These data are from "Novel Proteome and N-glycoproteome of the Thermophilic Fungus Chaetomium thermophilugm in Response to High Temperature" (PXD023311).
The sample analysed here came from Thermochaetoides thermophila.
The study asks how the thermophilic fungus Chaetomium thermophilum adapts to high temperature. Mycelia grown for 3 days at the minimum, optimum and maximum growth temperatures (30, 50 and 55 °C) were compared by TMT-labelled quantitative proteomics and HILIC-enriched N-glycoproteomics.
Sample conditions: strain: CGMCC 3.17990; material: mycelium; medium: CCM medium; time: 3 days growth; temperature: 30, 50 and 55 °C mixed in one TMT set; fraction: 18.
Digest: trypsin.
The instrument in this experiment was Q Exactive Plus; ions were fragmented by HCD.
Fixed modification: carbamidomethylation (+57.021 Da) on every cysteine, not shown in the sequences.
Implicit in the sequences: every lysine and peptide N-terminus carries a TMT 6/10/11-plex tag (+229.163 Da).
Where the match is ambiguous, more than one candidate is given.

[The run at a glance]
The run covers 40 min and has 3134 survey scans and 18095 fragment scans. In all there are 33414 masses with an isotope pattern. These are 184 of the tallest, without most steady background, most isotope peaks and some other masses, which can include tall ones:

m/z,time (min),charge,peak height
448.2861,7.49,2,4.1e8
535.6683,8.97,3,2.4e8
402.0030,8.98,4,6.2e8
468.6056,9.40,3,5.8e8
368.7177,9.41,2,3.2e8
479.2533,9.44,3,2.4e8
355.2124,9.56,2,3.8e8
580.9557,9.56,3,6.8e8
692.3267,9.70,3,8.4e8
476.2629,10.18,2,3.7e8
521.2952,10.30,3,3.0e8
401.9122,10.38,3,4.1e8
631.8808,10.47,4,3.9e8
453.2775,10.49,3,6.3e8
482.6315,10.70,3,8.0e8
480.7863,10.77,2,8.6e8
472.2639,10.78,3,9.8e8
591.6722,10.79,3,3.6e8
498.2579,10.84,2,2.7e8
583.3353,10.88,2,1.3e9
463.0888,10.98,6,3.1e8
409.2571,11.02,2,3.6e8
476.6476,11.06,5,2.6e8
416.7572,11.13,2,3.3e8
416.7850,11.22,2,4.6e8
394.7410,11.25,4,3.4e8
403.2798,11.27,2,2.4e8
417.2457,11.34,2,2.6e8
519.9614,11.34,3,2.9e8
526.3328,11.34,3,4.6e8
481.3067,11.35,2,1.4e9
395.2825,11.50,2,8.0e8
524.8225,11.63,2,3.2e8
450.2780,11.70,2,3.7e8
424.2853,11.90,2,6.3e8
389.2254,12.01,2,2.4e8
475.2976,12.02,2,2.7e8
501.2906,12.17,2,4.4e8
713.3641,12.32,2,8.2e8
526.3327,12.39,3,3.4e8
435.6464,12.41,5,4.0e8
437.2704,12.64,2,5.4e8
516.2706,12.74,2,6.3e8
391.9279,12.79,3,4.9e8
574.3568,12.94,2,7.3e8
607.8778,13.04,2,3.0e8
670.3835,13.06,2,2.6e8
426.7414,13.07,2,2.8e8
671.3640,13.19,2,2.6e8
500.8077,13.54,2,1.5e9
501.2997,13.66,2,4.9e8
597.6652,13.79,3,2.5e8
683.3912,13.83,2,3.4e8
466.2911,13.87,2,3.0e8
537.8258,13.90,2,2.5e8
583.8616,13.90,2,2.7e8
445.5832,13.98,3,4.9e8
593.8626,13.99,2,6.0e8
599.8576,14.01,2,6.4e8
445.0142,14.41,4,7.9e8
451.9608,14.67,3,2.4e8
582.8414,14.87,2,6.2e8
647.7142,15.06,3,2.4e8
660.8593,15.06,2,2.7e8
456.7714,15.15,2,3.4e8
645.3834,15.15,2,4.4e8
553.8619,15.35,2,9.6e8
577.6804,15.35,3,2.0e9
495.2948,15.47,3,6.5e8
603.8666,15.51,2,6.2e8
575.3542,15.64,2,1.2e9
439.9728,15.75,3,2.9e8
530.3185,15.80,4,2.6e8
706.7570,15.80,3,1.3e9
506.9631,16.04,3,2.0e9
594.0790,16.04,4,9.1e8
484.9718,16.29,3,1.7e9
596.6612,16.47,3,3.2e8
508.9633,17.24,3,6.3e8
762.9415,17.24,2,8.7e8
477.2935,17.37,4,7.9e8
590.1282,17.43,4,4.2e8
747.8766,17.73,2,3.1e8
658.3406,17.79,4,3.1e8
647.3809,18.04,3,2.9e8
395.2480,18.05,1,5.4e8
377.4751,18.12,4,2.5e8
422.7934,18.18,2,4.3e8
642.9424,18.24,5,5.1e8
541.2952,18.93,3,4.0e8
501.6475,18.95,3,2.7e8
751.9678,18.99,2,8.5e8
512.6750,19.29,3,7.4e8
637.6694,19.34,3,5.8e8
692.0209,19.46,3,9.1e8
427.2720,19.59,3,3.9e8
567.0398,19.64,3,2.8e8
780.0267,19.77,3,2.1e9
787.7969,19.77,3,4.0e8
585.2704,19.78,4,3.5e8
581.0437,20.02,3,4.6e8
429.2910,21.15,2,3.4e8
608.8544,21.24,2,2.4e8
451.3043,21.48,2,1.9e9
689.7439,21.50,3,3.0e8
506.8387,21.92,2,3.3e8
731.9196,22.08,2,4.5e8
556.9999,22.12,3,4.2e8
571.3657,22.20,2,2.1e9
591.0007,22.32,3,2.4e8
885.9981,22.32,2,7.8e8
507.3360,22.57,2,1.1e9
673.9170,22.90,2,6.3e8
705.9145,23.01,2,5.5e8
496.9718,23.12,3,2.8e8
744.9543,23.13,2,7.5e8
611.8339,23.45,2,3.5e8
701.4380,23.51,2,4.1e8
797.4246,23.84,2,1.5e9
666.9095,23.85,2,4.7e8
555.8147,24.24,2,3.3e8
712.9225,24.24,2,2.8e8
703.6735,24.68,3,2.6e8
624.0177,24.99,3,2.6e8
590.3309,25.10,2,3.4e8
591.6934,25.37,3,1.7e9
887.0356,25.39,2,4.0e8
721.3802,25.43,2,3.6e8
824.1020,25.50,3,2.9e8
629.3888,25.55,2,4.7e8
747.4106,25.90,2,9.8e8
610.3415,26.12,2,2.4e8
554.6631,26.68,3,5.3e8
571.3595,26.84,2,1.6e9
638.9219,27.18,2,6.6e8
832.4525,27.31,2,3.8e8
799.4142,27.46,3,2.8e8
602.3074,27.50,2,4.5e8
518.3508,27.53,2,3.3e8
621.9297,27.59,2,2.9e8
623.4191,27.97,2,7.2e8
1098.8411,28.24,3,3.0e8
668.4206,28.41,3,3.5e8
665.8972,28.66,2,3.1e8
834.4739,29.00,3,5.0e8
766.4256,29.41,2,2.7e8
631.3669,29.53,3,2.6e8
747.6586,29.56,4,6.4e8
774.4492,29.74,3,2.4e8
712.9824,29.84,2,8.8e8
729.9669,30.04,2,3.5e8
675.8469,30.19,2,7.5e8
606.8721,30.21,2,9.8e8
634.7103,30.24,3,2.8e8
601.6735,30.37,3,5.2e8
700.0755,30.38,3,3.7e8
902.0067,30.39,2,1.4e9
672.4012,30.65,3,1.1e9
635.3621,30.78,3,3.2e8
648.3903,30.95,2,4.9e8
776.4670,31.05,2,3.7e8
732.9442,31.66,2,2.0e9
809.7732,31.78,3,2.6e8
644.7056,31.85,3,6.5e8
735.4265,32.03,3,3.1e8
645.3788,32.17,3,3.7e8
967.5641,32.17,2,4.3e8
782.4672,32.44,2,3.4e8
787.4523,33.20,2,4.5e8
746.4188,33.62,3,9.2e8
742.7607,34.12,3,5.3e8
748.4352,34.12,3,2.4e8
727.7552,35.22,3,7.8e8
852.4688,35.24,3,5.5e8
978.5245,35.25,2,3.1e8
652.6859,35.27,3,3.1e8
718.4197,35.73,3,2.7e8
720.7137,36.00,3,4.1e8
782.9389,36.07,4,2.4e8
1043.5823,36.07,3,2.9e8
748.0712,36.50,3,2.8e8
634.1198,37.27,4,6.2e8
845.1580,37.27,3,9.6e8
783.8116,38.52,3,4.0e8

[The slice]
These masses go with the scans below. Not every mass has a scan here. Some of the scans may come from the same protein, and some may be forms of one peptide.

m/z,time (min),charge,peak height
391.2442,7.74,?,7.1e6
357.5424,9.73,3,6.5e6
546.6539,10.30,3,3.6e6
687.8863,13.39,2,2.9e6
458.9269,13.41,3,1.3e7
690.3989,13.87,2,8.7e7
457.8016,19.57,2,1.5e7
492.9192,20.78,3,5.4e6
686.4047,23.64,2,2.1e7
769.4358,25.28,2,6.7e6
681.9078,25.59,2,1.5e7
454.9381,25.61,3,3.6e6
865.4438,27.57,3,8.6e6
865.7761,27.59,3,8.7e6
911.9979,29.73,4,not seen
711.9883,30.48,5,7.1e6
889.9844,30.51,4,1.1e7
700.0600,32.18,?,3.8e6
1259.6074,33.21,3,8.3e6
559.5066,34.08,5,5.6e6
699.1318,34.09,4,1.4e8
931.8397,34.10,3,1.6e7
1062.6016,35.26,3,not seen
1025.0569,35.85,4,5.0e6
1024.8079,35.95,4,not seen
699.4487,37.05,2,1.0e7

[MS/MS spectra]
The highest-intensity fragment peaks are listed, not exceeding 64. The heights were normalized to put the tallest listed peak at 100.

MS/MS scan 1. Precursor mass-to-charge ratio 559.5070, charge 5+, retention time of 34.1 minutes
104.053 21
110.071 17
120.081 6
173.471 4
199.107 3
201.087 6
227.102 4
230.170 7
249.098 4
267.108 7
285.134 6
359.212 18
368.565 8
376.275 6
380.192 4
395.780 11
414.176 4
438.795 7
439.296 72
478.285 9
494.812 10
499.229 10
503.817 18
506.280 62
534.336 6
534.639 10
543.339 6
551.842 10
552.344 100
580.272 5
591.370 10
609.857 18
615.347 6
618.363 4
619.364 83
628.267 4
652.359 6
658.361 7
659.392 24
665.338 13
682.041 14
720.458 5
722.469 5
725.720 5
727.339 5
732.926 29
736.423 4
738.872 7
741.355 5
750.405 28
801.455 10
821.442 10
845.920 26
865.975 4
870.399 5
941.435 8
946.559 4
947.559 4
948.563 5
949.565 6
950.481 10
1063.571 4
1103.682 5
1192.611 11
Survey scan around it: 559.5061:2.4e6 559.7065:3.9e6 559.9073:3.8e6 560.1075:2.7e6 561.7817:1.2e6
Assigned peaks:
376.28: y1 +K
395.78: y3 2+ +GK
439.30: y4 2+ +S
503.82: y5 2+ +E
1103.68: y6 +P
552.34: y6 2+
368.57: y6 3+
609.86: y7 2+ +D
659.39: y8 2+ +V
732.93: y9 2+ +F
801.46: y10 2+ +H
534.64: y10 3+
865.98: y11 2+ +E
615.35: y12 3+ +I
658.36: y13 3+ +E
682.04: y14 3+ +A
725.72: y15 3+ +M
359.21: b1 +E
506.28: b2 +F
619.36: b3 +L
750.41: b4 +M
821.44: b5 +A
950.48: b6 +E
1063.57: b7 +I
1192.61: b8 +E
665.34: b9 2+ +H
738.87: b10 2+ +F
845.92: b12 2+ +VD
494.81: y5-H2O 2+
543.34: y6-H2O 2+
478.29: a2
591.37: a3
199.11: int PE-CO
201.09: int AE
227.10: int PE
249.10: int EH-H2O
267.11: int EH
285.13: int HF
380.19: int IEH
414.18: int EHF
499.23: int HFVD
104.05: M immonium
110.07: H immonium
120.08: F immonium
230.17: tag ion
Assignment: EFLMAEIEHFVDPESGKK
Assignment confidence: 0.99
Protein: glycine--tRNA ligase (CTHT_0023340, G0S4S3, Chaetomium thermophilum)

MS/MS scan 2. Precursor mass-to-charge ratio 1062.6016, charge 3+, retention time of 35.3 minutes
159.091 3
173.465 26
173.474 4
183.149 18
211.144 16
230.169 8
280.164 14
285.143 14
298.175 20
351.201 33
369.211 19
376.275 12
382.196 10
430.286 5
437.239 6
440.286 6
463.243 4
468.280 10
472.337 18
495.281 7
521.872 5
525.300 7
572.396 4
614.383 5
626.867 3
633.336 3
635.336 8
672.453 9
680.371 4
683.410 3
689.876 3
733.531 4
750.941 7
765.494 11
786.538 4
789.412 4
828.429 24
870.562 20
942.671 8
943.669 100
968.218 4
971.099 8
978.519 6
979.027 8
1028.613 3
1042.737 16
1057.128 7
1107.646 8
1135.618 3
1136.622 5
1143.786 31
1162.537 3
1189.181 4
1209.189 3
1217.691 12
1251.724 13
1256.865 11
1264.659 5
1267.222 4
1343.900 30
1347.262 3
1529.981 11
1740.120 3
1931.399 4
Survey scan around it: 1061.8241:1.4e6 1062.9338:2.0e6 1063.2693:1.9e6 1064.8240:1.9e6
Assigned peaks:
376.28: y1 +K
614.38: y3 +HT
1251.72: y9
430.29: b2 +SL
828.43: b6
1135.62: b9 +PPI
1264.66: b10 +E
230.17: tag ion
1136.62: b9 iso1
Assignment: SLPEGDPPIEIESLIIPAVQELHTK selected as M+2
Assignment confidence: 0.90
Protein: Phosphopantothenate-cysteine ligase-like protein (CTHT_0012610, G0S176, Chaetomium thermophilum)

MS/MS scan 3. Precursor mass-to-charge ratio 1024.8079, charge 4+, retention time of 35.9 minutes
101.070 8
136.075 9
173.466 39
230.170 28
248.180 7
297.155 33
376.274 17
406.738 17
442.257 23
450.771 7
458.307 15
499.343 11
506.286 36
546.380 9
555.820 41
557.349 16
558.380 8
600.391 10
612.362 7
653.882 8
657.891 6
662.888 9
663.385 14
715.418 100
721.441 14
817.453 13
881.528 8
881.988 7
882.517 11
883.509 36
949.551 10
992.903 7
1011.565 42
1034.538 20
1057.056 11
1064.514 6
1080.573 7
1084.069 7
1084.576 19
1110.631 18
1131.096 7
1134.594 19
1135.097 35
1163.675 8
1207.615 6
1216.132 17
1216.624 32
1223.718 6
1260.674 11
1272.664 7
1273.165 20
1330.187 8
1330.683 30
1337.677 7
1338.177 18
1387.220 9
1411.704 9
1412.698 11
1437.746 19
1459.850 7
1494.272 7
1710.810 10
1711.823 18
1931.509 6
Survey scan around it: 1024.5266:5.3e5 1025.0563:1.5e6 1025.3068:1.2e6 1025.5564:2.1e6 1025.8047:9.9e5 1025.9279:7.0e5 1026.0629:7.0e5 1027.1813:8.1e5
Assigned peaks:
458.31: y4
817.45: y7 +PFD
1064.51: y9 +SC
1411.70: y12 +LSF
1710.81: y15 +PSD
1034.54: y16 2+ +K
1084.07: y17 2+ +V
1134.59: y18 2+ +T
1216.13: y19 2+ +Y
1272.66: y20 2+ +L
1330.19: y21 2+ +D
499.34: b3 +AVV
600.39: b4 +T
715.42: b5 +D
883.51: b7 +PA
1011.57: b8 +Q
1110.63: b9 +V
1223.72: b10 +L
1207.62: y19-NH3 2+
297.16: int PAQ
558.38: int TVK
721.44: int YTVK
101.07: Q immonium
136.08: Y immonium
230.17: tag ion
1135.10: y18 2+ iso1
1216.62: y19 2+ iso1
1412.70: y12 iso1
1711.82: y15 iso1
Assignment: AVVTDPAQVLTLDLYTVKPSDLSFSCPFDLVAR
Assignment confidence: 0.99
Protein: type I protein arginine methyltransferase (CTHT_0052770, G0SDS0, Chaetomium thermophilum)

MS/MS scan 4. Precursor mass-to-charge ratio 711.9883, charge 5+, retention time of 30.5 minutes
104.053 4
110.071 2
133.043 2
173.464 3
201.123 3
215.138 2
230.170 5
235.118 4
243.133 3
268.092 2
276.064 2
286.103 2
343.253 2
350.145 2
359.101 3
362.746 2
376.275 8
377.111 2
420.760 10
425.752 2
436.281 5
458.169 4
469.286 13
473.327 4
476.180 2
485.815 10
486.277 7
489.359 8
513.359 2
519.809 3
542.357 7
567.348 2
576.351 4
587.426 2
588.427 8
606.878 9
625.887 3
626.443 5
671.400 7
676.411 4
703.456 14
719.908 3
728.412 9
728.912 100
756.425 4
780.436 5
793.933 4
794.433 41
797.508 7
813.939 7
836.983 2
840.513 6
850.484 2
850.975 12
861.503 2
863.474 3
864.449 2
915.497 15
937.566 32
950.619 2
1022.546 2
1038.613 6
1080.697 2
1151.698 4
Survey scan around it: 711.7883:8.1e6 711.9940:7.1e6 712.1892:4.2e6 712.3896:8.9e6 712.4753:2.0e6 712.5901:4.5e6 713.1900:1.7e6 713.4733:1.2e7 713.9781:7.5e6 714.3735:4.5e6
Assigned peaks:
376.28: y1 +K
489.36: y2 +L
588.43: y3 +V
703.46: y4 +D
840.51: y5 +H
420.76: y5 2+
937.57: y6 +P
469.29: y6 2+
1038.61: y7 +T
519.81: y7 2+
1151.70: y8 +L
576.35: y8 2+
625.89: y9 2+ +V
676.41: y10 2+ +T
756.43: y11 2+ +C
813.94: y12 2+ +D
863.47: y13 2+ +V
587.43: b1 +K
362.75: b2 2+ +H
436.28: b3 2+ +F
485.82: b4 2+ +V
542.36: b5 2+ +L
606.88: b6 2+ +E
671.40: b7 2+ +E
728.91: b8 2+ +D
486.28: b8 3+
794.43: b9 2+ +M
850.98: b10 2+ +L
915.50: b11 2+ +E
1022.55: b13 2+ +VD
567.35: y8-H2O 2+
719.91: b8-H2O 2+
201.12: int TV
215.14: int LT
235.12: int PH
243.13: int LE
276.06: int DC
350.15: int PHD
359.10: int DCT-H2O
377.11: int DCT
476.18: int VDCT
104.05: M immonium
110.07: H immonium
133.04: C(cam) immonium
230.17: tag ion
Assignment: KHFVLEEDMLEVDCTVLTPHDVLK selected as M+1
Assignment confidence: 0.99
Protein: glycine--tRNA ligase (CTHT_0023340, G0S4S3, Chaetomium thermophilum)

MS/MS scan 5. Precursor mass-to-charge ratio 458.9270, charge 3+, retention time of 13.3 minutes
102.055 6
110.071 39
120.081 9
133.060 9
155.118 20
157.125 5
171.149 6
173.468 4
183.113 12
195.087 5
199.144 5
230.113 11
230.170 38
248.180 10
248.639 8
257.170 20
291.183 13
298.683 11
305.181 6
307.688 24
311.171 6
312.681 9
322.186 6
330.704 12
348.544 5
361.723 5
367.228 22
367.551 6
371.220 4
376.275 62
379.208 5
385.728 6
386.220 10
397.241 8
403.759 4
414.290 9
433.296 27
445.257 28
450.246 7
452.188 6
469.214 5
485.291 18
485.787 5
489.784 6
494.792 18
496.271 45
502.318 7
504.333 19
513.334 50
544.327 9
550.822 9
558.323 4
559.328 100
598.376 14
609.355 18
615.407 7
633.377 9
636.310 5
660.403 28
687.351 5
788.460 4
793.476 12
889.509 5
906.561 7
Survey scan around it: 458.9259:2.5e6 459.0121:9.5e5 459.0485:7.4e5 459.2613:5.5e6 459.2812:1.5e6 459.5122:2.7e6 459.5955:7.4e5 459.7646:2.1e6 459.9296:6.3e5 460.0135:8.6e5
Assigned peaks:
133.06: y1 +N
469.21: y5
367.23: b1 +H
496.27: b2 +E
248.64: b2 2+
609.36: b3 +I
305.18: b3 2+
361.72: b4 2+ +I
793.48: b5 +A
397.24: b5 2+
906.56: b6 +L
550.82: b8 2+ +HG
452.19: y5-NH3
636.31: y7-NH3
322.19: int ALH
379.21: int ALHG
102.06: E immonium
110.07: H immonium
230.17: tag ion
Assignment: HEIIALHGAAN
Assignment confidence: 0.99
Protein: lytic cellulose monooxygenase (C4-dehydrogenating) (CTHT_0025030, G0S5P8, Chaetomium thermophilum)

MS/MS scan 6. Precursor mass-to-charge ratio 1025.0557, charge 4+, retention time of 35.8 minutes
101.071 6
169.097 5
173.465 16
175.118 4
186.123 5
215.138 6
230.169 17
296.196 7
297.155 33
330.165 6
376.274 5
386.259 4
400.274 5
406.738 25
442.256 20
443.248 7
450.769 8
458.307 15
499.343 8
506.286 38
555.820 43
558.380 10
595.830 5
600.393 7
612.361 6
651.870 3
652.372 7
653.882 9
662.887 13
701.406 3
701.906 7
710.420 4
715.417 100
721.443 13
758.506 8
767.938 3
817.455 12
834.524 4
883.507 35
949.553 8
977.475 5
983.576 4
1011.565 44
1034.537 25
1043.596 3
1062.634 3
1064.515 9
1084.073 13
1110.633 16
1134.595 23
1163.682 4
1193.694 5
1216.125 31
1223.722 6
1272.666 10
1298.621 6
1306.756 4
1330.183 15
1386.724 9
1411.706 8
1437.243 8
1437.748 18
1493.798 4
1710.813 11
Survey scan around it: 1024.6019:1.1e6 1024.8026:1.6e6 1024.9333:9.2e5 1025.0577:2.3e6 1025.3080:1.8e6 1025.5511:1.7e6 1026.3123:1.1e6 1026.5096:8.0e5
Assigned peaks:
175.12: y1 +R
458.31: y4 +LVA
817.46: y7 +PFD
1064.52: y9 +SC
1298.62: y11 +SF
1411.71: y12 +L
1710.81: y15 +PSD
1034.54: y16 2+ +K
1084.07: y17 2+ +V
1134.60: y18 2+ +T
1216.13: y19 2+ +Y
1272.67: y20 2+ +L
1330.18: y21 2+ +D
1386.72: y22 2+ +L
1437.24: y23 2+ +T
1493.80: y24 2+ +L
400.27: b2 +AV
499.34: b3 +V
600.39: b4 +T
715.42: b5 +D
883.51: b7 +PA
1011.57: b8 +Q
1110.63: b9 +V
1223.72: b10 +L
1193.69: b18 2+
1306.76: b11-H2O
983.58: a8
169.10: int PA
215.14: int LT
297.16: int PAQ
330.17: int TLD
443.25: int LTLD
558.38: int TVK
721.44: int YTVK
101.07: Q immonium
230.17: tag ion
1437.75: y23 2+ iso1
Assignment: AVVTDPAQVLTLDLYTVKPSDLSFSCPFDLVAR selected as M+1
Assignment confidence: 0.99
Protein: type I protein arginine methyltransferase (CTHT_0052770, G0SDS0, Chaetomium thermophilum)

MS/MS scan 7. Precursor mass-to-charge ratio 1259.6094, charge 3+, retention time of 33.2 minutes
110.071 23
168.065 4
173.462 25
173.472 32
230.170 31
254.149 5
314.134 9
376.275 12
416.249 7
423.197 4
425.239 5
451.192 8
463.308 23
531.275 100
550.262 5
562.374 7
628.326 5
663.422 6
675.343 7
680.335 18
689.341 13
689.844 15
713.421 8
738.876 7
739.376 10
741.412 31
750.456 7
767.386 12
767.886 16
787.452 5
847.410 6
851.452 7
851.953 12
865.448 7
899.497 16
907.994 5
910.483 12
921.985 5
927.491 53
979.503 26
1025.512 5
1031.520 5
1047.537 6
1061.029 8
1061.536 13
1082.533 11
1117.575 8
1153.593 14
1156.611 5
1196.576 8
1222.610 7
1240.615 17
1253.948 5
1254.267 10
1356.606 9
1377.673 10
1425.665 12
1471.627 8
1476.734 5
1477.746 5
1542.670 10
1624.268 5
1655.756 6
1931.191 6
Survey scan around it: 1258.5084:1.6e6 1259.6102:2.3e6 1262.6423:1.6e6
Assigned peaks:
376.28: y1 +K
463.31: y2 +S
562.37: y3 +V
663.42: y4 +T
750.46: y5 +S
910.48: y6 +C
1025.51: y7 +D
1082.53: y8 +G
1196.58: y9 +N
1356.61: y10 +C
1471.63: y11 +D
1542.67: y12 +A
1655.76: y13 +L
416.25: b1 +W
531.28: b2 +D
628.33: b3 +P
741.41: b4 +I
927.49: b5 +W
1153.59: b7 +PE
1240.62: b8 +S
1377.67: b9 +H
689.34: b9 2+
1476.73: b10 +V
738.88: b10 2+
767.39: b11 2+ +G
865.45: b13 2+ +PV
921.99: b14 2+ +I
979.50: b15 2+ +D
1061.03: b16 2+ +Y
1117.58: b17 2+ +L
1222.61: b8-H2O
680.34: b9-H2O 2+
713.42: a4
899.50: a5
254.15: int VGP
314.13: int PES
425.24: int PVID
451.19: int PESH
550.26: int PESHV
110.07: H immonium
230.17: tag ion
689.84: b9 2+ iso1
739.38: b10 2+ iso1
767.89: b11 2+ iso1
1061.54: b16 2+ iso1
1477.75: b10 iso1
Assignment: WDPIWPESHVGPVIDYLADCNGDCSTVSK selected as M+1
Assignment confidence: 0.99
Protein: lytic cellulose monooxygenase (C4-dehydrogenating) (CTHT_0025030, G0S5P8, Chaetomium thermophilum)

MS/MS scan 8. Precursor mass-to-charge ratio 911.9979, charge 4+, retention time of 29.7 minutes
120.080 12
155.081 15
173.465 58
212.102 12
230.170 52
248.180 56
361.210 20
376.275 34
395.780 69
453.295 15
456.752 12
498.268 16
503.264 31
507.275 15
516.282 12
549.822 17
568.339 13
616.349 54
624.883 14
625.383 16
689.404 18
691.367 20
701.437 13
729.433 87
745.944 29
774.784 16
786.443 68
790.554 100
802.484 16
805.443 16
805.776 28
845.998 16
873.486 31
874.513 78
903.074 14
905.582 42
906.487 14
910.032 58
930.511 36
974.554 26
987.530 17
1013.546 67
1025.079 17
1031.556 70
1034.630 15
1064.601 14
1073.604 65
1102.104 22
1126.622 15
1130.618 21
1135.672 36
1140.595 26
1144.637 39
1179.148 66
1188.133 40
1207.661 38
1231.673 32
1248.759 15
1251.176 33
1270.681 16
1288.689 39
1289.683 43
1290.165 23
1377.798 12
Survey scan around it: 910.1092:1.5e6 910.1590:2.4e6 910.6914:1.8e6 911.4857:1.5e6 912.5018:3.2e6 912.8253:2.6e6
Assigned peaks:
376.28: y1 +K
790.55: y3 +GK
395.78: y3 2+
905.58: y4 +N[Deamidated]
453.30: y4 2+
1034.63: y5 +E
1135.67: y6 +T
568.34: y6 2+
1248.76: y7 +I
624.88: y7 2+
1377.80: y8 +E
689.40: y8 2+
745.94: y9 2+ +L
802.48: y10 2+ +L
846.00: y11 2+ +S
874.51: y12 2+ +G
910.03: y13 2+ +A
974.55: y14 2+ +E
1025.08: y15 2+ +T
1073.60: y16 2+ +P
1102.10: y17 2+ +G
1130.62: y18 2+ +G
1179.15: y19 2+ +P
1207.66: y20 2+ +G
805.44: y20 3+
1251.18: y21 2+ +S
503.26: b3 +TGD
616.35: b4 +L
729.43: b5 +L
873.49: b7 +GS
930.51: b8 +G
1031.56: b9 +T
1144.64: b10 +I
1231.67: b11 +S
1288.69: b12 +G
1064.60: y16-H2O 2+
1013.55: b9-H2O
1126.62: b10-H2O
1270.68: b12-H2O
701.44: a5
155.08: int GP
212.10: int GPG
230.17: tag ion
625.38: y7 2+ iso1
805.78: y20 3+ iso1
1289.68: b12 iso1
Assignment: TGDLLGSGTISGPGGPTEAGSLLEITEN[Deamidated]GKK
Assignment confidence: 0.99
Protein: Fumarylacetoacetase (CTHT_0044780, G0S971, Chaetomium thermophilum)

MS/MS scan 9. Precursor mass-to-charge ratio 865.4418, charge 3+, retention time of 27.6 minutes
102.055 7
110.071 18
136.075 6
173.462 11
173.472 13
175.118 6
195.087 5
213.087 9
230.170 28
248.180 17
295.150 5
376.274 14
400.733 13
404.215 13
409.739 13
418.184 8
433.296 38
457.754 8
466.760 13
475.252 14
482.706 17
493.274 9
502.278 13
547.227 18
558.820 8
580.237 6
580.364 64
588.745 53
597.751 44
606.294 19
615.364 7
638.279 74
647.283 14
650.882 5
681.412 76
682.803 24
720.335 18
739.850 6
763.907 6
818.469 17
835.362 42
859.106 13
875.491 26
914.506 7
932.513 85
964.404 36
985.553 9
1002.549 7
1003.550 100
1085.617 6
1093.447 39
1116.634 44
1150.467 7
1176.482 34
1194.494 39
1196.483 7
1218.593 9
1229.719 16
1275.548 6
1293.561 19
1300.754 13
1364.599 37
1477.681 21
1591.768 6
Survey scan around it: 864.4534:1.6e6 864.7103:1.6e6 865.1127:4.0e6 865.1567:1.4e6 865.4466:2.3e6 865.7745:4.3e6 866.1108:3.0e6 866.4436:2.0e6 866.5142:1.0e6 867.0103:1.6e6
Assigned peaks: -
Assignment: unknown

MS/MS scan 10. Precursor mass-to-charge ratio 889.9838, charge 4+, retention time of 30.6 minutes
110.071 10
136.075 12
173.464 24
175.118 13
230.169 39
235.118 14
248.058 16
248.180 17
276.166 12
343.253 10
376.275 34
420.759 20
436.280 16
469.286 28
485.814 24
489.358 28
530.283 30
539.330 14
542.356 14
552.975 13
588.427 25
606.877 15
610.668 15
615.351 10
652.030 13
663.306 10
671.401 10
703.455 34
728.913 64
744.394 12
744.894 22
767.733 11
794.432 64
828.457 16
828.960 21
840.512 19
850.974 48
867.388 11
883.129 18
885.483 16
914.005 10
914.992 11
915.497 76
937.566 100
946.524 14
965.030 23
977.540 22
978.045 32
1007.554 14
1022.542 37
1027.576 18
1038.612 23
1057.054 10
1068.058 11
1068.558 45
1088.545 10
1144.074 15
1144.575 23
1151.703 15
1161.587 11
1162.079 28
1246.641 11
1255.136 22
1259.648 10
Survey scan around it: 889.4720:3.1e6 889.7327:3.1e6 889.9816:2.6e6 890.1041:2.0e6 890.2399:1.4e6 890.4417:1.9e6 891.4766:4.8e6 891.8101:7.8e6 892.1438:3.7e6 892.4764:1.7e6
Assigned peaks:
376.28: y1 +K
489.36: y2 +L
588.43: y3 +V
703.46: y4 +D
840.51: y5 +H
420.76: y5 2+
937.57: y6 +P
469.29: y6 2+
1038.61: y7 +T
1151.70: y8 +L
436.28: b3 2+ +KHF
485.81: b4 2+ +V
542.36: b5 2+ +L
606.88: b6 2+ +E
671.40: b7 2+ +E
728.91: b8 2+ +D
794.43: b9 2+ +M
850.97: b10 2+ +L
915.50: b11 2+ +E
610.67: b11 3+
965.03: b12 2+ +V
1022.54: b13 2+ +D
1144.07: b15-H2O 2+
1144.58: b15-NH3 2+
235.12: int PH
110.07: H immonium
230.17: tag ion
Assignment: KHFVLEEDMLEVDCTVLTPHDVLK selected as M+2
Assignment confidence: 0.99
Protein: glycine--tRNA ligase (CTHT_0023340, G0S4S3, Chaetomium thermophilum)

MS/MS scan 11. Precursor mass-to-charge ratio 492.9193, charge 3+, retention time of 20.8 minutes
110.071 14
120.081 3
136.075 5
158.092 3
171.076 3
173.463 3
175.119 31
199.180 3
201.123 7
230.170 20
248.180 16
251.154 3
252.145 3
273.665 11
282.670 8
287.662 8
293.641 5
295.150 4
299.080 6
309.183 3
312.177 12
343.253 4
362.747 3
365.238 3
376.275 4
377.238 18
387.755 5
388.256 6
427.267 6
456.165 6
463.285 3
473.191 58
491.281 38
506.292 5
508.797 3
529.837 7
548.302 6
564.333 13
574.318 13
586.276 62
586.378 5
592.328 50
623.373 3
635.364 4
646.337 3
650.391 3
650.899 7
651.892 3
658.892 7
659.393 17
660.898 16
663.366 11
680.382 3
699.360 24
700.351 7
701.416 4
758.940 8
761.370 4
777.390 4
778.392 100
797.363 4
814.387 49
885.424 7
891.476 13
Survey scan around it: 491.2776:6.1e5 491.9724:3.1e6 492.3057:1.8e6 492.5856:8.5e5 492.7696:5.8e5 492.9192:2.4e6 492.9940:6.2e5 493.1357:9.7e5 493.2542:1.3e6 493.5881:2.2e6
Assigned peaks: -
Assignment: unidentified

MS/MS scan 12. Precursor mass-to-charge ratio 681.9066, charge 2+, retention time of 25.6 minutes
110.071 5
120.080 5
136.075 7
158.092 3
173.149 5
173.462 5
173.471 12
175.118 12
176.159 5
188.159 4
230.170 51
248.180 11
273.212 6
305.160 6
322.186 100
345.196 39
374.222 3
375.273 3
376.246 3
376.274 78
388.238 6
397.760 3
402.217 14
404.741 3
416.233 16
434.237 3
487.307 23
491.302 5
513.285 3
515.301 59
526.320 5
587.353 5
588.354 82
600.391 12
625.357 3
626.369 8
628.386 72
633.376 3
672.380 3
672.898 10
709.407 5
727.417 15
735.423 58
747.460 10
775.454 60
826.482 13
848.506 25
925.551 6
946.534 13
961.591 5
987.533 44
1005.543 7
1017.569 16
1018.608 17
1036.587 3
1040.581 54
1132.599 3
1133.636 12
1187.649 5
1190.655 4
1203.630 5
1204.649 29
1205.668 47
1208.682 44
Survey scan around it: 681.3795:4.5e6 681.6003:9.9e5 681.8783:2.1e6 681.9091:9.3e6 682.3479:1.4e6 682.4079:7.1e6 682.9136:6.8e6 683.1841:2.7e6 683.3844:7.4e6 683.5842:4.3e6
Assigned peaks:
376.27: y1 +K
491.30: y2 +D
588.35: y3 +P
735.42: y4 +F
848.51: y5 +I
961.59: y6 +L
1018.61: y7 +G
345.20: b1 +D
402.22: b2 +G
515.30: b3 +L
628.39: b4 +I
775.45: b5 +F
987.53: b7 +PD
374.22: a2
487.31: a3
600.39: a4
747.46: a5
672.90: parent-H2O 2+
120.08: F immonium
230.17: tag ion
Assignment: DGLIFPDK
Assignment confidence: 0.99
Protein: type I protein arginine methyltransferase (CTHT_0052770, G0SDS0, Chaetomium thermophilum)

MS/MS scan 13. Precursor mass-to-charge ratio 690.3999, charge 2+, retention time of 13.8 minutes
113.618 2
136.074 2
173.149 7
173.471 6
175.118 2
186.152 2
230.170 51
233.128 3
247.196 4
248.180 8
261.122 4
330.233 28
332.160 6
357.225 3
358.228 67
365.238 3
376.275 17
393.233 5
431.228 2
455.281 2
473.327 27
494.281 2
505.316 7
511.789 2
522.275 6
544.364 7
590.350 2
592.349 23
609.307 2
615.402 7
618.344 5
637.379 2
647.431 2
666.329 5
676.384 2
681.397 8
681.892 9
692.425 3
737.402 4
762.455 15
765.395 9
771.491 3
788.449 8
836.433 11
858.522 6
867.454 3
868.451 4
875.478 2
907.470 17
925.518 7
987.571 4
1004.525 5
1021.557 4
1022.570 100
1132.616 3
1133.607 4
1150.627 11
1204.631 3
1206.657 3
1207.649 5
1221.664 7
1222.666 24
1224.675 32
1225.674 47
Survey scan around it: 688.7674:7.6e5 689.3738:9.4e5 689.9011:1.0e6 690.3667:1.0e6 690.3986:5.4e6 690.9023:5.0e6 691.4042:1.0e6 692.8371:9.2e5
Assigned peaks:
376.28: y1 +K
473.33: y2 +P
544.36: y3 +A
615.40: y4 +A
771.49: y6 +GV
858.52: y7 +S
987.57: y8 +E
494.28: y8 2+
393.23: b1 +Y
522.28: b2 +E
609.31: b3 +S
666.33: b4 +G
765.40: b5 +V
836.43: b6 +A
907.47: b7 +A
1004.53: b8 +P
365.24: a1
737.40: a5
681.40: parent-H2O 2+
681.89: parent-NH3 2+
136.07: Y immonium
230.17: tag ion
Assignment: YESGVAAPK
Assignment confidence: 0.99
Protein: Nucleoporin POM33 (POM33, G0S6T0, Chaetomium thermophilum)

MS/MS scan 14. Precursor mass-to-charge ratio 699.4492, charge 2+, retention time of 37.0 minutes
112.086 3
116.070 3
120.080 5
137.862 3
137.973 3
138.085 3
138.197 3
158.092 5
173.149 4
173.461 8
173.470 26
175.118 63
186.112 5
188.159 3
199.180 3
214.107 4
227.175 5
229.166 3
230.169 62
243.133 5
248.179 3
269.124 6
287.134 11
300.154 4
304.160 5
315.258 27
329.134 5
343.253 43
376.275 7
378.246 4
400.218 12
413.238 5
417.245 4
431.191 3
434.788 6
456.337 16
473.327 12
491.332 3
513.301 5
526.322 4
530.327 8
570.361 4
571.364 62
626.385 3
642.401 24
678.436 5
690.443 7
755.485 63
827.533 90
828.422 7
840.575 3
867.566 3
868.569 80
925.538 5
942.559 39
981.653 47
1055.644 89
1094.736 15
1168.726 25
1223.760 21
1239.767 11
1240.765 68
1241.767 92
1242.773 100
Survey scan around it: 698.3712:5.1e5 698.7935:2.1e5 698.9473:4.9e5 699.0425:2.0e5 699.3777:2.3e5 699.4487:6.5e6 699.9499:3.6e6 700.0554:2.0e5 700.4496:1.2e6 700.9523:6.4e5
Assigned peaks:
175.12: y1 +R
304.16: y2 +E
417.25: y3 +L
530.33: y4 +L
827.53: y7 +ALL
942.56: y8 +D
1055.64: y9 +L
343.25: b1 +I
456.34: b2 +L
571.36: b3 +D
642.40: b4 +A
755.49: b5 +L
868.57: b6 +L
981.65: b7 +L
1094.74: b8 +L
158.09: y1-NH3
287.13: y2-NH3
400.22: y3-NH3
513.30: y4-NH3
626.39: y5-NH3
925.54: y8-NH3
315.26: a1
840.58: a6
690.44: parent-H2O 2+
199.18: int LL-CO
227.18: int LL
243.13: int LE
300.15: int LDA
413.24: int LDAL
112.09: R-NH3 immonium
230.17: tag ion
Assignment: ILDALLLLER
Assignment confidence: 0.99
Protein: ZW10 C-terminal helical domain-containing protein (CTHT_0066190, G0SGF9, Chaetomium thermophilum)

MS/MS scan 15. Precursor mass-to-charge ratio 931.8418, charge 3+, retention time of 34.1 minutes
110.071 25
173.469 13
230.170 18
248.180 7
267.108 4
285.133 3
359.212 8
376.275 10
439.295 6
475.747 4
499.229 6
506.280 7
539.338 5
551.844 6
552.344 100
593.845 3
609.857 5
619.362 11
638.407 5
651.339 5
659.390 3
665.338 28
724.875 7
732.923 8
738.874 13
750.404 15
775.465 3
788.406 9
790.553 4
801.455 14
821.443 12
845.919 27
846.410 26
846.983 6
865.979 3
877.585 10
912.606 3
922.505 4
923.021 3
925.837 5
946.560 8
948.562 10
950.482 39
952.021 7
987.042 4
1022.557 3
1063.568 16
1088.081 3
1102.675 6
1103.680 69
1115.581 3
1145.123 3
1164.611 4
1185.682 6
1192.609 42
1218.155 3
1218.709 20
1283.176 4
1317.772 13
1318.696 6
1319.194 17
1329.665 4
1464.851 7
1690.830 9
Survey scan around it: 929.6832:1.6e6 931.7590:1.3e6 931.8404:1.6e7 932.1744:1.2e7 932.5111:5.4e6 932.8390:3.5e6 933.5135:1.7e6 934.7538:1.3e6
Same neutral mass as scan 1, at another charge and at about the same time. Shared peaks include that scan's y4 2+, y6, y6 2+, y7 2+, y8 2+, y9 2+, y10 2+ and y11 2+.
Assigned peaks:
376.28: y1 +K
790.55: y3 +GK
877.59: y4 +S
439.30: y4 2+
1103.68: y6 +PE
552.34: y6 2+
1218.71: y7 +D
609.86: y7 2+
1317.77: y8 +V
659.39: y8 2+
1464.85: y9 +F
732.92: y9 2+
801.46: y10 2+ +H
865.98: y11 2+ +E
987.04: y13 2+ +EI
1022.56: y14 2+ +A
1088.08: y15 2+ +M
1218.16: y17 2+ +FL
359.21: b1 +E
506.28: b2 +F
619.36: b3 +L
750.40: b4 +M
821.44: b5 +A
950.48: b6 +E
1063.57: b7 +I
1192.61: b8 +E
1329.67: b9 +H
665.34: b9 2+
738.87: b10 2+ +F
788.41: b11 2+ +V
1690.83: b12 +D
845.92: b12 2+
1164.61: a8
925.84: parent-H2O 3+
267.11: int EH
285.13: int HF
499.23: int HFVD
110.07: H immonium
230.17: tag ion
Assignment: EFLMAEIEHFVDPESGKK
Assignment confidence: 0.99
Protein: glycine--tRNA ligase (CTHT_0023340, G0S4S3, Chaetomium thermophilum)

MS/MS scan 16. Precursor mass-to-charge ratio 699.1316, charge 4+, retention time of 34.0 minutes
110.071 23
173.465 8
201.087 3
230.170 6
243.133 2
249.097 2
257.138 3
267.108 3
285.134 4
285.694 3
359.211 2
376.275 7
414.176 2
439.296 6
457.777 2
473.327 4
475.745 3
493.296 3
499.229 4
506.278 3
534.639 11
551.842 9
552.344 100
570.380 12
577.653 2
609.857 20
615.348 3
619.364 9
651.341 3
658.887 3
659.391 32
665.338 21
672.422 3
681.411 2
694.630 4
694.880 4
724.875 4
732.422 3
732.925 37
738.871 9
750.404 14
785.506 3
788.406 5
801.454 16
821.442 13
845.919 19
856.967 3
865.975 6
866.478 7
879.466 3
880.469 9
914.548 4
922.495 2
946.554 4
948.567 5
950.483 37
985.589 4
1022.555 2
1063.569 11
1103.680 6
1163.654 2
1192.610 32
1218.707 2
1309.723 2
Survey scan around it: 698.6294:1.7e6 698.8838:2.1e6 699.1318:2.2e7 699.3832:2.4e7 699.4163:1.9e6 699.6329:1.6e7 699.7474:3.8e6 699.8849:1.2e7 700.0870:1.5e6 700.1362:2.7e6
The same neutral mass as scan 1, in a different charge state and at about the same time. The peaks in common include scan 1's y6 2+, y7 2+, y8 2+, y9 2+, y10 2+, y10 3+, y11 2+ and y12 3+.
Assigned peaks:
376.28: y1 +K
439.30: y4 2+ +SGK
1103.68: y6 +PE
552.34: y6 2+
1218.71: y7 +D
609.86: y7 2+
659.39: y8 2+ +V
732.93: y9 2+ +F
801.45: y10 2+ +H
534.64: y10 3+
865.98: y11 2+ +E
577.65: y11 3+
615.35: y12 3+ +I
1022.56: y14 2+ +AE
359.21: b1 +E
506.28: b2 +F
619.36: b3 +L
750.40: b4 +M
821.44: b5 +A
950.48: b6 +E
1063.57: b7 +I
1192.61: b8 +E
665.34: b9 2+ +H
738.87: b10 2+ +F
788.41: b11 2+ +V
845.92: b12 2+ +D
856.97: y11-H2O 2+
922.50: a6
694.63: parent-H2O 4+
694.88: parent-NH3 4+
201.09: int AE
243.13: int EI
249.10: int EH-H2O
257.14: int HF-CO
267.11: int EH
285.13: int HF
414.18: int EHF
499.23: int HFVD
110.07: H immonium
230.17: tag ion
866.48: y11 2+ iso1
Assignment: EFLMAEIEHFVDPESGKK
Assignment confidence: 0.99
Protein: glycine--tRNA ligase (CTHT_0023340, G0S4S3, Chaetomium thermophilum)

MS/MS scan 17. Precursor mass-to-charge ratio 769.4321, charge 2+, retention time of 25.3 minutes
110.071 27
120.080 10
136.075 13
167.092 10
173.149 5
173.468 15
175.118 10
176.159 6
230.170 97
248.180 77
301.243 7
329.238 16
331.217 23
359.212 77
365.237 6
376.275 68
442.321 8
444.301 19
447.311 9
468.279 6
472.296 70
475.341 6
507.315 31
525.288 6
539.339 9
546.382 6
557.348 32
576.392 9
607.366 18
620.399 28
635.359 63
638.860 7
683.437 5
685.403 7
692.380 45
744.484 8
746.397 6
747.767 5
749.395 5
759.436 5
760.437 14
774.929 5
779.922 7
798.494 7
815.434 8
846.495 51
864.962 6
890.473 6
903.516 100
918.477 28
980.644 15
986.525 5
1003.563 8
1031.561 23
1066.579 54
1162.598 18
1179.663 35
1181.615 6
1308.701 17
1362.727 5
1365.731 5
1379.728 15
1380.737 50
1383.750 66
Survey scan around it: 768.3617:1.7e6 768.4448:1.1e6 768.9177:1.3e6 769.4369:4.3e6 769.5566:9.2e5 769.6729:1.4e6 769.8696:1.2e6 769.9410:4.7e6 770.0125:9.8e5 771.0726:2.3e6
Assigned peaks:
376.28: y1 +K
507.32: y2 +M
620.40: y3 +L
846.50: y5 +PE
903.52: y6 +G
1066.58: y7 +Y
1179.66: y8 +L
359.21: b1 +E
472.30: b2 +L
635.36: b3 +Y
692.38: b4 +G
918.48: b6 +PE
1031.56: b7 +L
1162.60: b8 +M
331.22: a1
444.30: a2
607.37: a3
1003.56: a7
760.44: parent-H2O 2+
136.08: Y immonium
230.17: tag ion
Assignment: ELYGPELMK
Assignment confidence: 0.90
Protein: Replication factor C subunit 2 (CTHT_0009490, G0S0C1, Chaetomium thermophilum)

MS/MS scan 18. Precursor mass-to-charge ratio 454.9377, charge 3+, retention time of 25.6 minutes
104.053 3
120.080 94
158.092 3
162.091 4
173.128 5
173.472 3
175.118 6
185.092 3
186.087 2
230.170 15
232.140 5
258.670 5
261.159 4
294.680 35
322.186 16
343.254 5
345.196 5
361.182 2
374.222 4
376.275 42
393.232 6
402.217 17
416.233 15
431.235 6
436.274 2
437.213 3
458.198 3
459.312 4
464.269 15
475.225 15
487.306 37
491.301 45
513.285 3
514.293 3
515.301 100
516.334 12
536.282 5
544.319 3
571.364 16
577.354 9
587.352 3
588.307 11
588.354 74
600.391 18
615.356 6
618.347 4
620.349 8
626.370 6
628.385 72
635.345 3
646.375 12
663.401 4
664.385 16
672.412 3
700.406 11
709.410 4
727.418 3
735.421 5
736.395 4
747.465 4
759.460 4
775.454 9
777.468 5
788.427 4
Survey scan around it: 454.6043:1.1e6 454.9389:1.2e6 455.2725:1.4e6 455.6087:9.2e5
The same neutral mass as scan 12, in a different charge state and at about the same time. Recurring here: that scan's b2, b3, b4, b5, y1, y2, y3 and y4.
Assigned peaks:
376.28: y1 +K
491.30: y2 +D
588.35: y3 +P
294.68: y3 2+
735.42: y4 +F
345.20: b1 +D
402.22: b2 +G
515.30: b3 +L
628.39: b4 +I
775.45: b5 +F
374.22: a2
487.31: a3
600.39: a4
261.16: int IF
120.08: F immonium
230.17: tag ion
Assignment: DGLIFPDK
Assignment confidence: 0.99
Protein: type I protein arginine methyltransferase (CTHT_0052770, G0SDS0, Chaetomium thermophilum)

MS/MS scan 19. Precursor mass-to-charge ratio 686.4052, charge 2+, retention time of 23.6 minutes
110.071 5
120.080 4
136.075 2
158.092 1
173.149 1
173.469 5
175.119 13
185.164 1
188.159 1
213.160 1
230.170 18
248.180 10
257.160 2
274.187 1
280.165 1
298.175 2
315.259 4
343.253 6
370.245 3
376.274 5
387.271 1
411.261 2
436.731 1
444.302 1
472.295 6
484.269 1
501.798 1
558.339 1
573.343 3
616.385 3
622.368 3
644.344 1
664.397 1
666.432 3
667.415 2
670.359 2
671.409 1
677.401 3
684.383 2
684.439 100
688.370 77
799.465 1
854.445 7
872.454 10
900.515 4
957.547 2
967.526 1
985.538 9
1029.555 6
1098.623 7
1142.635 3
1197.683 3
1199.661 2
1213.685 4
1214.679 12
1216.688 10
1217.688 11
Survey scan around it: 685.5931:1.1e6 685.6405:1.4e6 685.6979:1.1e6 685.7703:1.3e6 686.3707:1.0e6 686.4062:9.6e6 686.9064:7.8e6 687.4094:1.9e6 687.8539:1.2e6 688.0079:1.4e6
Assigned peaks:
175.12: y1 +R
274.19: y2 +V
387.27: y3 +L
684.44: y6 +PSI
799.47: y7 +D
900.52: y8 +T
1029.56: y9 +E
343.25: b1 +L
472.30: b2 +E
573.34: b3 +T
688.37: b4 +D
872.45: b6 +PS
985.54: b7 +I
1098.62: b8 +L
1197.68: b9 +V
158.09: y1-NH3
257.16: y2-NH3
370.25: y3-NH3
666.43: y6-H2O
667.42: y6-NH3
670.36: b4-H2O
854.45: b6-H2O
967.53: b7-H2O
315.26: a1
444.30: a2
957.55: a7
677.40: parent-H2O 2+
185.16: int LV-CO
213.16: int LV
280.17: int PSI-H2O
298.18: int PSI
411.26: int PSIL
230.17: tag ion
Assignment: LETDPSILVR
Assignment confidence: 0.99
Protein: Phosphopantothenate-cysteine ligase-like protein (CTHT_0012610, G0S176, Chaetomium thermophilum)

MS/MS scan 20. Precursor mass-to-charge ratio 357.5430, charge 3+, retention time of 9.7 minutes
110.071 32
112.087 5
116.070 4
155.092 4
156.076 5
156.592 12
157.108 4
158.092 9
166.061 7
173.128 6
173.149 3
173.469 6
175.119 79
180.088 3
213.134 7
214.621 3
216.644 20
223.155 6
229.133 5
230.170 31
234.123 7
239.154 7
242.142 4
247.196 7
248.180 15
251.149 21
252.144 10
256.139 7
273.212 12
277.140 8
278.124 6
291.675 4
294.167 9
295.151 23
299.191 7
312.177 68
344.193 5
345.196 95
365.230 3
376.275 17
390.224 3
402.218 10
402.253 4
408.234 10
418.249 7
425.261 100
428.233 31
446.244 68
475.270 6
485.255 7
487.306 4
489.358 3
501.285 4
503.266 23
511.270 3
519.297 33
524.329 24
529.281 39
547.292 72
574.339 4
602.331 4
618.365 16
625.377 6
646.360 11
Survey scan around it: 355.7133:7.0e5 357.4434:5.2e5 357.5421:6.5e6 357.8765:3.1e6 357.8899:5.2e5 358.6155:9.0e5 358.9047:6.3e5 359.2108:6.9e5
Assigned peaks:
175.12: y1 +R
312.18: y2 +H
156.59: y2 2+
425.26: y3 +I
213.13: y3 2+
524.33: y4 +V
625.38: y5 +T
446.24: b2 +TD
547.29: b3 +T
646.36: b4 +V
157.11: y1-H2O
158.09: y1-NH3
294.17: y2-H2O
295.15: y2-NH3
408.23: y3-NH3
428.23: b2-H2O
529.28: b3-H2O
418.25: a2
519.30: a3
618.37: a4
223.16: int IH-CO
251.15: int IH
110.07: H immonium
112.09: R-NH3 immonium
230.17: tag ion
Assignment: TDTVIHR
Assignment confidence: 0.70
Also possible: TDTVHIR, probability 0.05
These differ by one swap of neighbours.

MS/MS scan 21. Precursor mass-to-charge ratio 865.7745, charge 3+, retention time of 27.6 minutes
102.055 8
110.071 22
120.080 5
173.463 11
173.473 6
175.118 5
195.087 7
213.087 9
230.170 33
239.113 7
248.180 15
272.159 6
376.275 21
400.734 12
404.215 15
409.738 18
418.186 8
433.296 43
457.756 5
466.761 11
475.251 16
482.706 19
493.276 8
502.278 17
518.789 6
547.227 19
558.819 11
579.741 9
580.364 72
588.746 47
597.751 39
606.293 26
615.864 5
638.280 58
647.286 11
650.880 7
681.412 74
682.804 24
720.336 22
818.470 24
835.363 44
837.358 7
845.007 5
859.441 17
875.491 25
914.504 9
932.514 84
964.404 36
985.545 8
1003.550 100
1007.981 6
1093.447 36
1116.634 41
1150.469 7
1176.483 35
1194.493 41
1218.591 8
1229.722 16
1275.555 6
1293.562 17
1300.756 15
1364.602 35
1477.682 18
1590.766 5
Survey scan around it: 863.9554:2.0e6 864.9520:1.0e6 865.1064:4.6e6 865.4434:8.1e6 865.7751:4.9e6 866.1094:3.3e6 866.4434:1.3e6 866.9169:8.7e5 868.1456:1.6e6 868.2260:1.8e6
Assigned peaks: -
Assignment: unidentified

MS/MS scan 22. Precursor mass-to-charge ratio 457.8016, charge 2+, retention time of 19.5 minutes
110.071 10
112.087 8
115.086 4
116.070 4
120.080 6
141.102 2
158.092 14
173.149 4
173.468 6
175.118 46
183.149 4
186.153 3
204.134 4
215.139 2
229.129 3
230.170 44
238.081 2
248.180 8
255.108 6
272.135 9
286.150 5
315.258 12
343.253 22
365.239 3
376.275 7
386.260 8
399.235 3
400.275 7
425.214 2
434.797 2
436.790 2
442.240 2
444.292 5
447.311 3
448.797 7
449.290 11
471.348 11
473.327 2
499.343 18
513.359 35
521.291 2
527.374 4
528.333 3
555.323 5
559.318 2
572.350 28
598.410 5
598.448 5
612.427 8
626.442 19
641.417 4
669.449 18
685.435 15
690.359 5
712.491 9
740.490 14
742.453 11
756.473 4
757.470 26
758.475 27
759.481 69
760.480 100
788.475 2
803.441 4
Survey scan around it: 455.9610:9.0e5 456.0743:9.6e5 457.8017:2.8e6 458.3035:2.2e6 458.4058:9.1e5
Assigned peaks:
175.12: y1 +R
572.35: y6
343.25: b1 +L
400.28: b2 +G
499.34: b3 +V
612.43: b4 +L
669.45: b5 +G
740.49: b6 +A
158.09: y1-NH3
229.13: y2-NH3
286.15: y3-NH3
399.24: y4-NH3
555.32: y6-NH3
315.26: a1
471.35: a3
712.49: a6
448.80: parent-H2O 2+
449.29: parent-NH3 2+
112.09: R-NH3 immonium
230.17: tag ion
Assignment: LGVLGAR
Assignment confidence: 0.80
Protein: Uncharacterized protein (CTHT_0001040, G0RYY7, Chaetomium thermophilum), if the peptide is right

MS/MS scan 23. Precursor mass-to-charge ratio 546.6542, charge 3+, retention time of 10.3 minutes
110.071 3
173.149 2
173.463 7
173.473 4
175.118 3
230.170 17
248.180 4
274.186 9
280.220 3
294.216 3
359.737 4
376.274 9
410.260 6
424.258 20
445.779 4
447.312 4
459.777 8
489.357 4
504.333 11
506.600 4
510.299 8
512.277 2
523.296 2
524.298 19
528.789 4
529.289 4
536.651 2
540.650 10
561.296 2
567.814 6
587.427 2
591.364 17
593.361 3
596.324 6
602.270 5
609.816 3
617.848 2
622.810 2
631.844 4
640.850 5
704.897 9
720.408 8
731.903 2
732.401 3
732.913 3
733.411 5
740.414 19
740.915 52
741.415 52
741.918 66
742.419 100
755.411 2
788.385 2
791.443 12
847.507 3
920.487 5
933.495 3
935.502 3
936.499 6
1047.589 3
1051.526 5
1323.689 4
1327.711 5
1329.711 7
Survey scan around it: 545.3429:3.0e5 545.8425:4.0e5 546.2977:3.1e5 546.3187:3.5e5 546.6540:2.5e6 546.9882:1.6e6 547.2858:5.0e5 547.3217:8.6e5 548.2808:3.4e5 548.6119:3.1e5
Assigned peaks:
376.27: y1 +K
447.31: y2 +A
504.33: y3 +G
591.36: y4 +S
720.41: y5 +E
791.44: y6 +A
920.49: y7 +E
1051.53: y8 +M
587.43: b1 +K
294.22: b1 2+
359.74: b2 2+ +M
847.51: b3 +E
424.26: b3 2+
459.78: b4 2+ +A
1047.59: b5 +E
524.30: b5 2+
567.81: b6 2+ +S
596.32: b7 2+ +G
631.84: b8 2+ +A
540.65: parent-H2O 3+
230.17: tag ion
Assignment: KMEAESGAK
Assignment confidence: 0.99
Protein: Branchpoint-bridging protein (CTHT_0068240, G0SH06, Chaetomium thermophilum)

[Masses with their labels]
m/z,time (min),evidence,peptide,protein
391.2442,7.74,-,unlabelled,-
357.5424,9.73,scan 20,TDTVIHR (uncertain),-
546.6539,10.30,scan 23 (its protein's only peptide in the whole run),KMEAESGAK,Branchpoint-bridging protein (G0SH06) (rests on one peptide)
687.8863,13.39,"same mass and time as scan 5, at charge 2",HEIIALHGAAN,lytic cellulose monooxygenase (C4-dehydrogenating) (G0S5P8)
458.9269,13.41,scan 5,HEIIALHGAAN,lytic cellulose monooxygenase (C4-dehydrogenating) (G0S5P8)
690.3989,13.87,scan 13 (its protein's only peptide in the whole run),YESGVAAPK,POM33 (rests on one peptide)
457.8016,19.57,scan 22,LGVLGAR (uncertain),"Uncharacterized protein (G0RYY7), if the peptide is right"
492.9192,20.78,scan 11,unlabelled,-
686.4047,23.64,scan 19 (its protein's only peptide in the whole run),LETDPSILVR,Phosphopantothenate-cysteine ligase-like protein (G0S176) (rests on one peptide)
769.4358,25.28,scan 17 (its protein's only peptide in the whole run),ELYGPELMK,Replication factor C subunit 2 (G0S0C1) (rests on one peptide)
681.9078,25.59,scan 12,DGLIFPDK,type I protein arginine methyltransferase (G0SDS0)
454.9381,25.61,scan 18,DGLIFPDK,type I protein arginine methyltransferase (G0SDS0)
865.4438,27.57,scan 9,unlabelled,-
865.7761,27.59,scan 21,unlabelled,-
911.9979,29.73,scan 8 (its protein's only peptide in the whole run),TGDLLGSGTISGPGGPTEAGSLLEITEN[Deamidated]GKK,Fumarylacetoacetase (G0S971) (rests on one peptide)
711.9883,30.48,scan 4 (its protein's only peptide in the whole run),KHFVLEEDMLEVDCTVLTPHDVLK selected as M+1,glycine--tRNA ligase (G0S4S3) (rests on one peptide)
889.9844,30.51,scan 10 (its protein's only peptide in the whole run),KHFVLEEDMLEVDCTVLTPHDVLK selected as M+2,glycine--tRNA ligase (G0S4S3) (rests on one peptide)
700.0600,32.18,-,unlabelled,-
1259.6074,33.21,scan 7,WDPIWPESHVGPVIDYLADCNGDCSTVSK selected as M+1,lytic cellulose monooxygenase (C4-dehydrogenating) (G0S5P8)
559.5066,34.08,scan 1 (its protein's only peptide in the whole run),EFLMAEIEHFVDPESGKK,glycine--tRNA ligase (G0S4S3) (rests on one peptide)
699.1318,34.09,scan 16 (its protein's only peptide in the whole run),EFLMAEIEHFVDPESGKK,glycine--tRNA ligase (G0S4S3) (rests on one peptide)
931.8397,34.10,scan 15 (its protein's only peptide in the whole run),EFLMAEIEHFVDPESGKK,glycine--tRNA ligase (G0S4S3) (rests on one peptide)
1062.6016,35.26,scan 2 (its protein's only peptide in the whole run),SLPEGDPPIEIESLIIPAVQELHTK selected as M+2,Phosphopantothenate-cysteine ligase-like protein (G0S176) (rests on one peptide)
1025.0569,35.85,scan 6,AVVTDPAQVLTLDLYTVKPSDLSFSCPFDLVAR selected as M+1,type I protein arginine methyltransferase (G0SDS0)
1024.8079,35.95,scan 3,AVVTDPAQVLTLDLYTVKPSDLSFSCPFDLVAR,type I protein arginine methyltransferase (G0SDS0)
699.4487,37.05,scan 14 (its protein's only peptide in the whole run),ILDALLLLER,ZW10 C-terminal helical domain-containing protein (G0SGF9) (rests on one peptide)

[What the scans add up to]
- Scans 1, 4, 10, 15 and 16: 2 peptides of glycine--tRNA ligase (CTHT_0023340, G0S4S3, Chaetomium thermophilum). These scans cover residues 61-84 and 267-284 of its 664 residues.
- Scans 2 and 19: 2 peptides of Phosphopantothenate-cysteine ligase-like protein (CTHT_0012610, G0S176, Chaetomium thermophilum). These scans cover residues 285-294 and 358-382 of its 394 residues.
- Scans 3, 6, 12 and 18: 2 peptides of type I protein arginine methyltransferase (CTHT_0052770, G0SDS0, Chaetomium thermophilum). These scans cover residues 189-196 and 245-277 of its 374 residues.
- Scans 5 and 7: 2 peptides of lytic cellulose monooxygenase (C4-dehydrogenating) (CTHT_0025030, G0S5P8, Chaetomium thermophilum). These scans cover residues 101-129 and 178-188 of its 346 residues.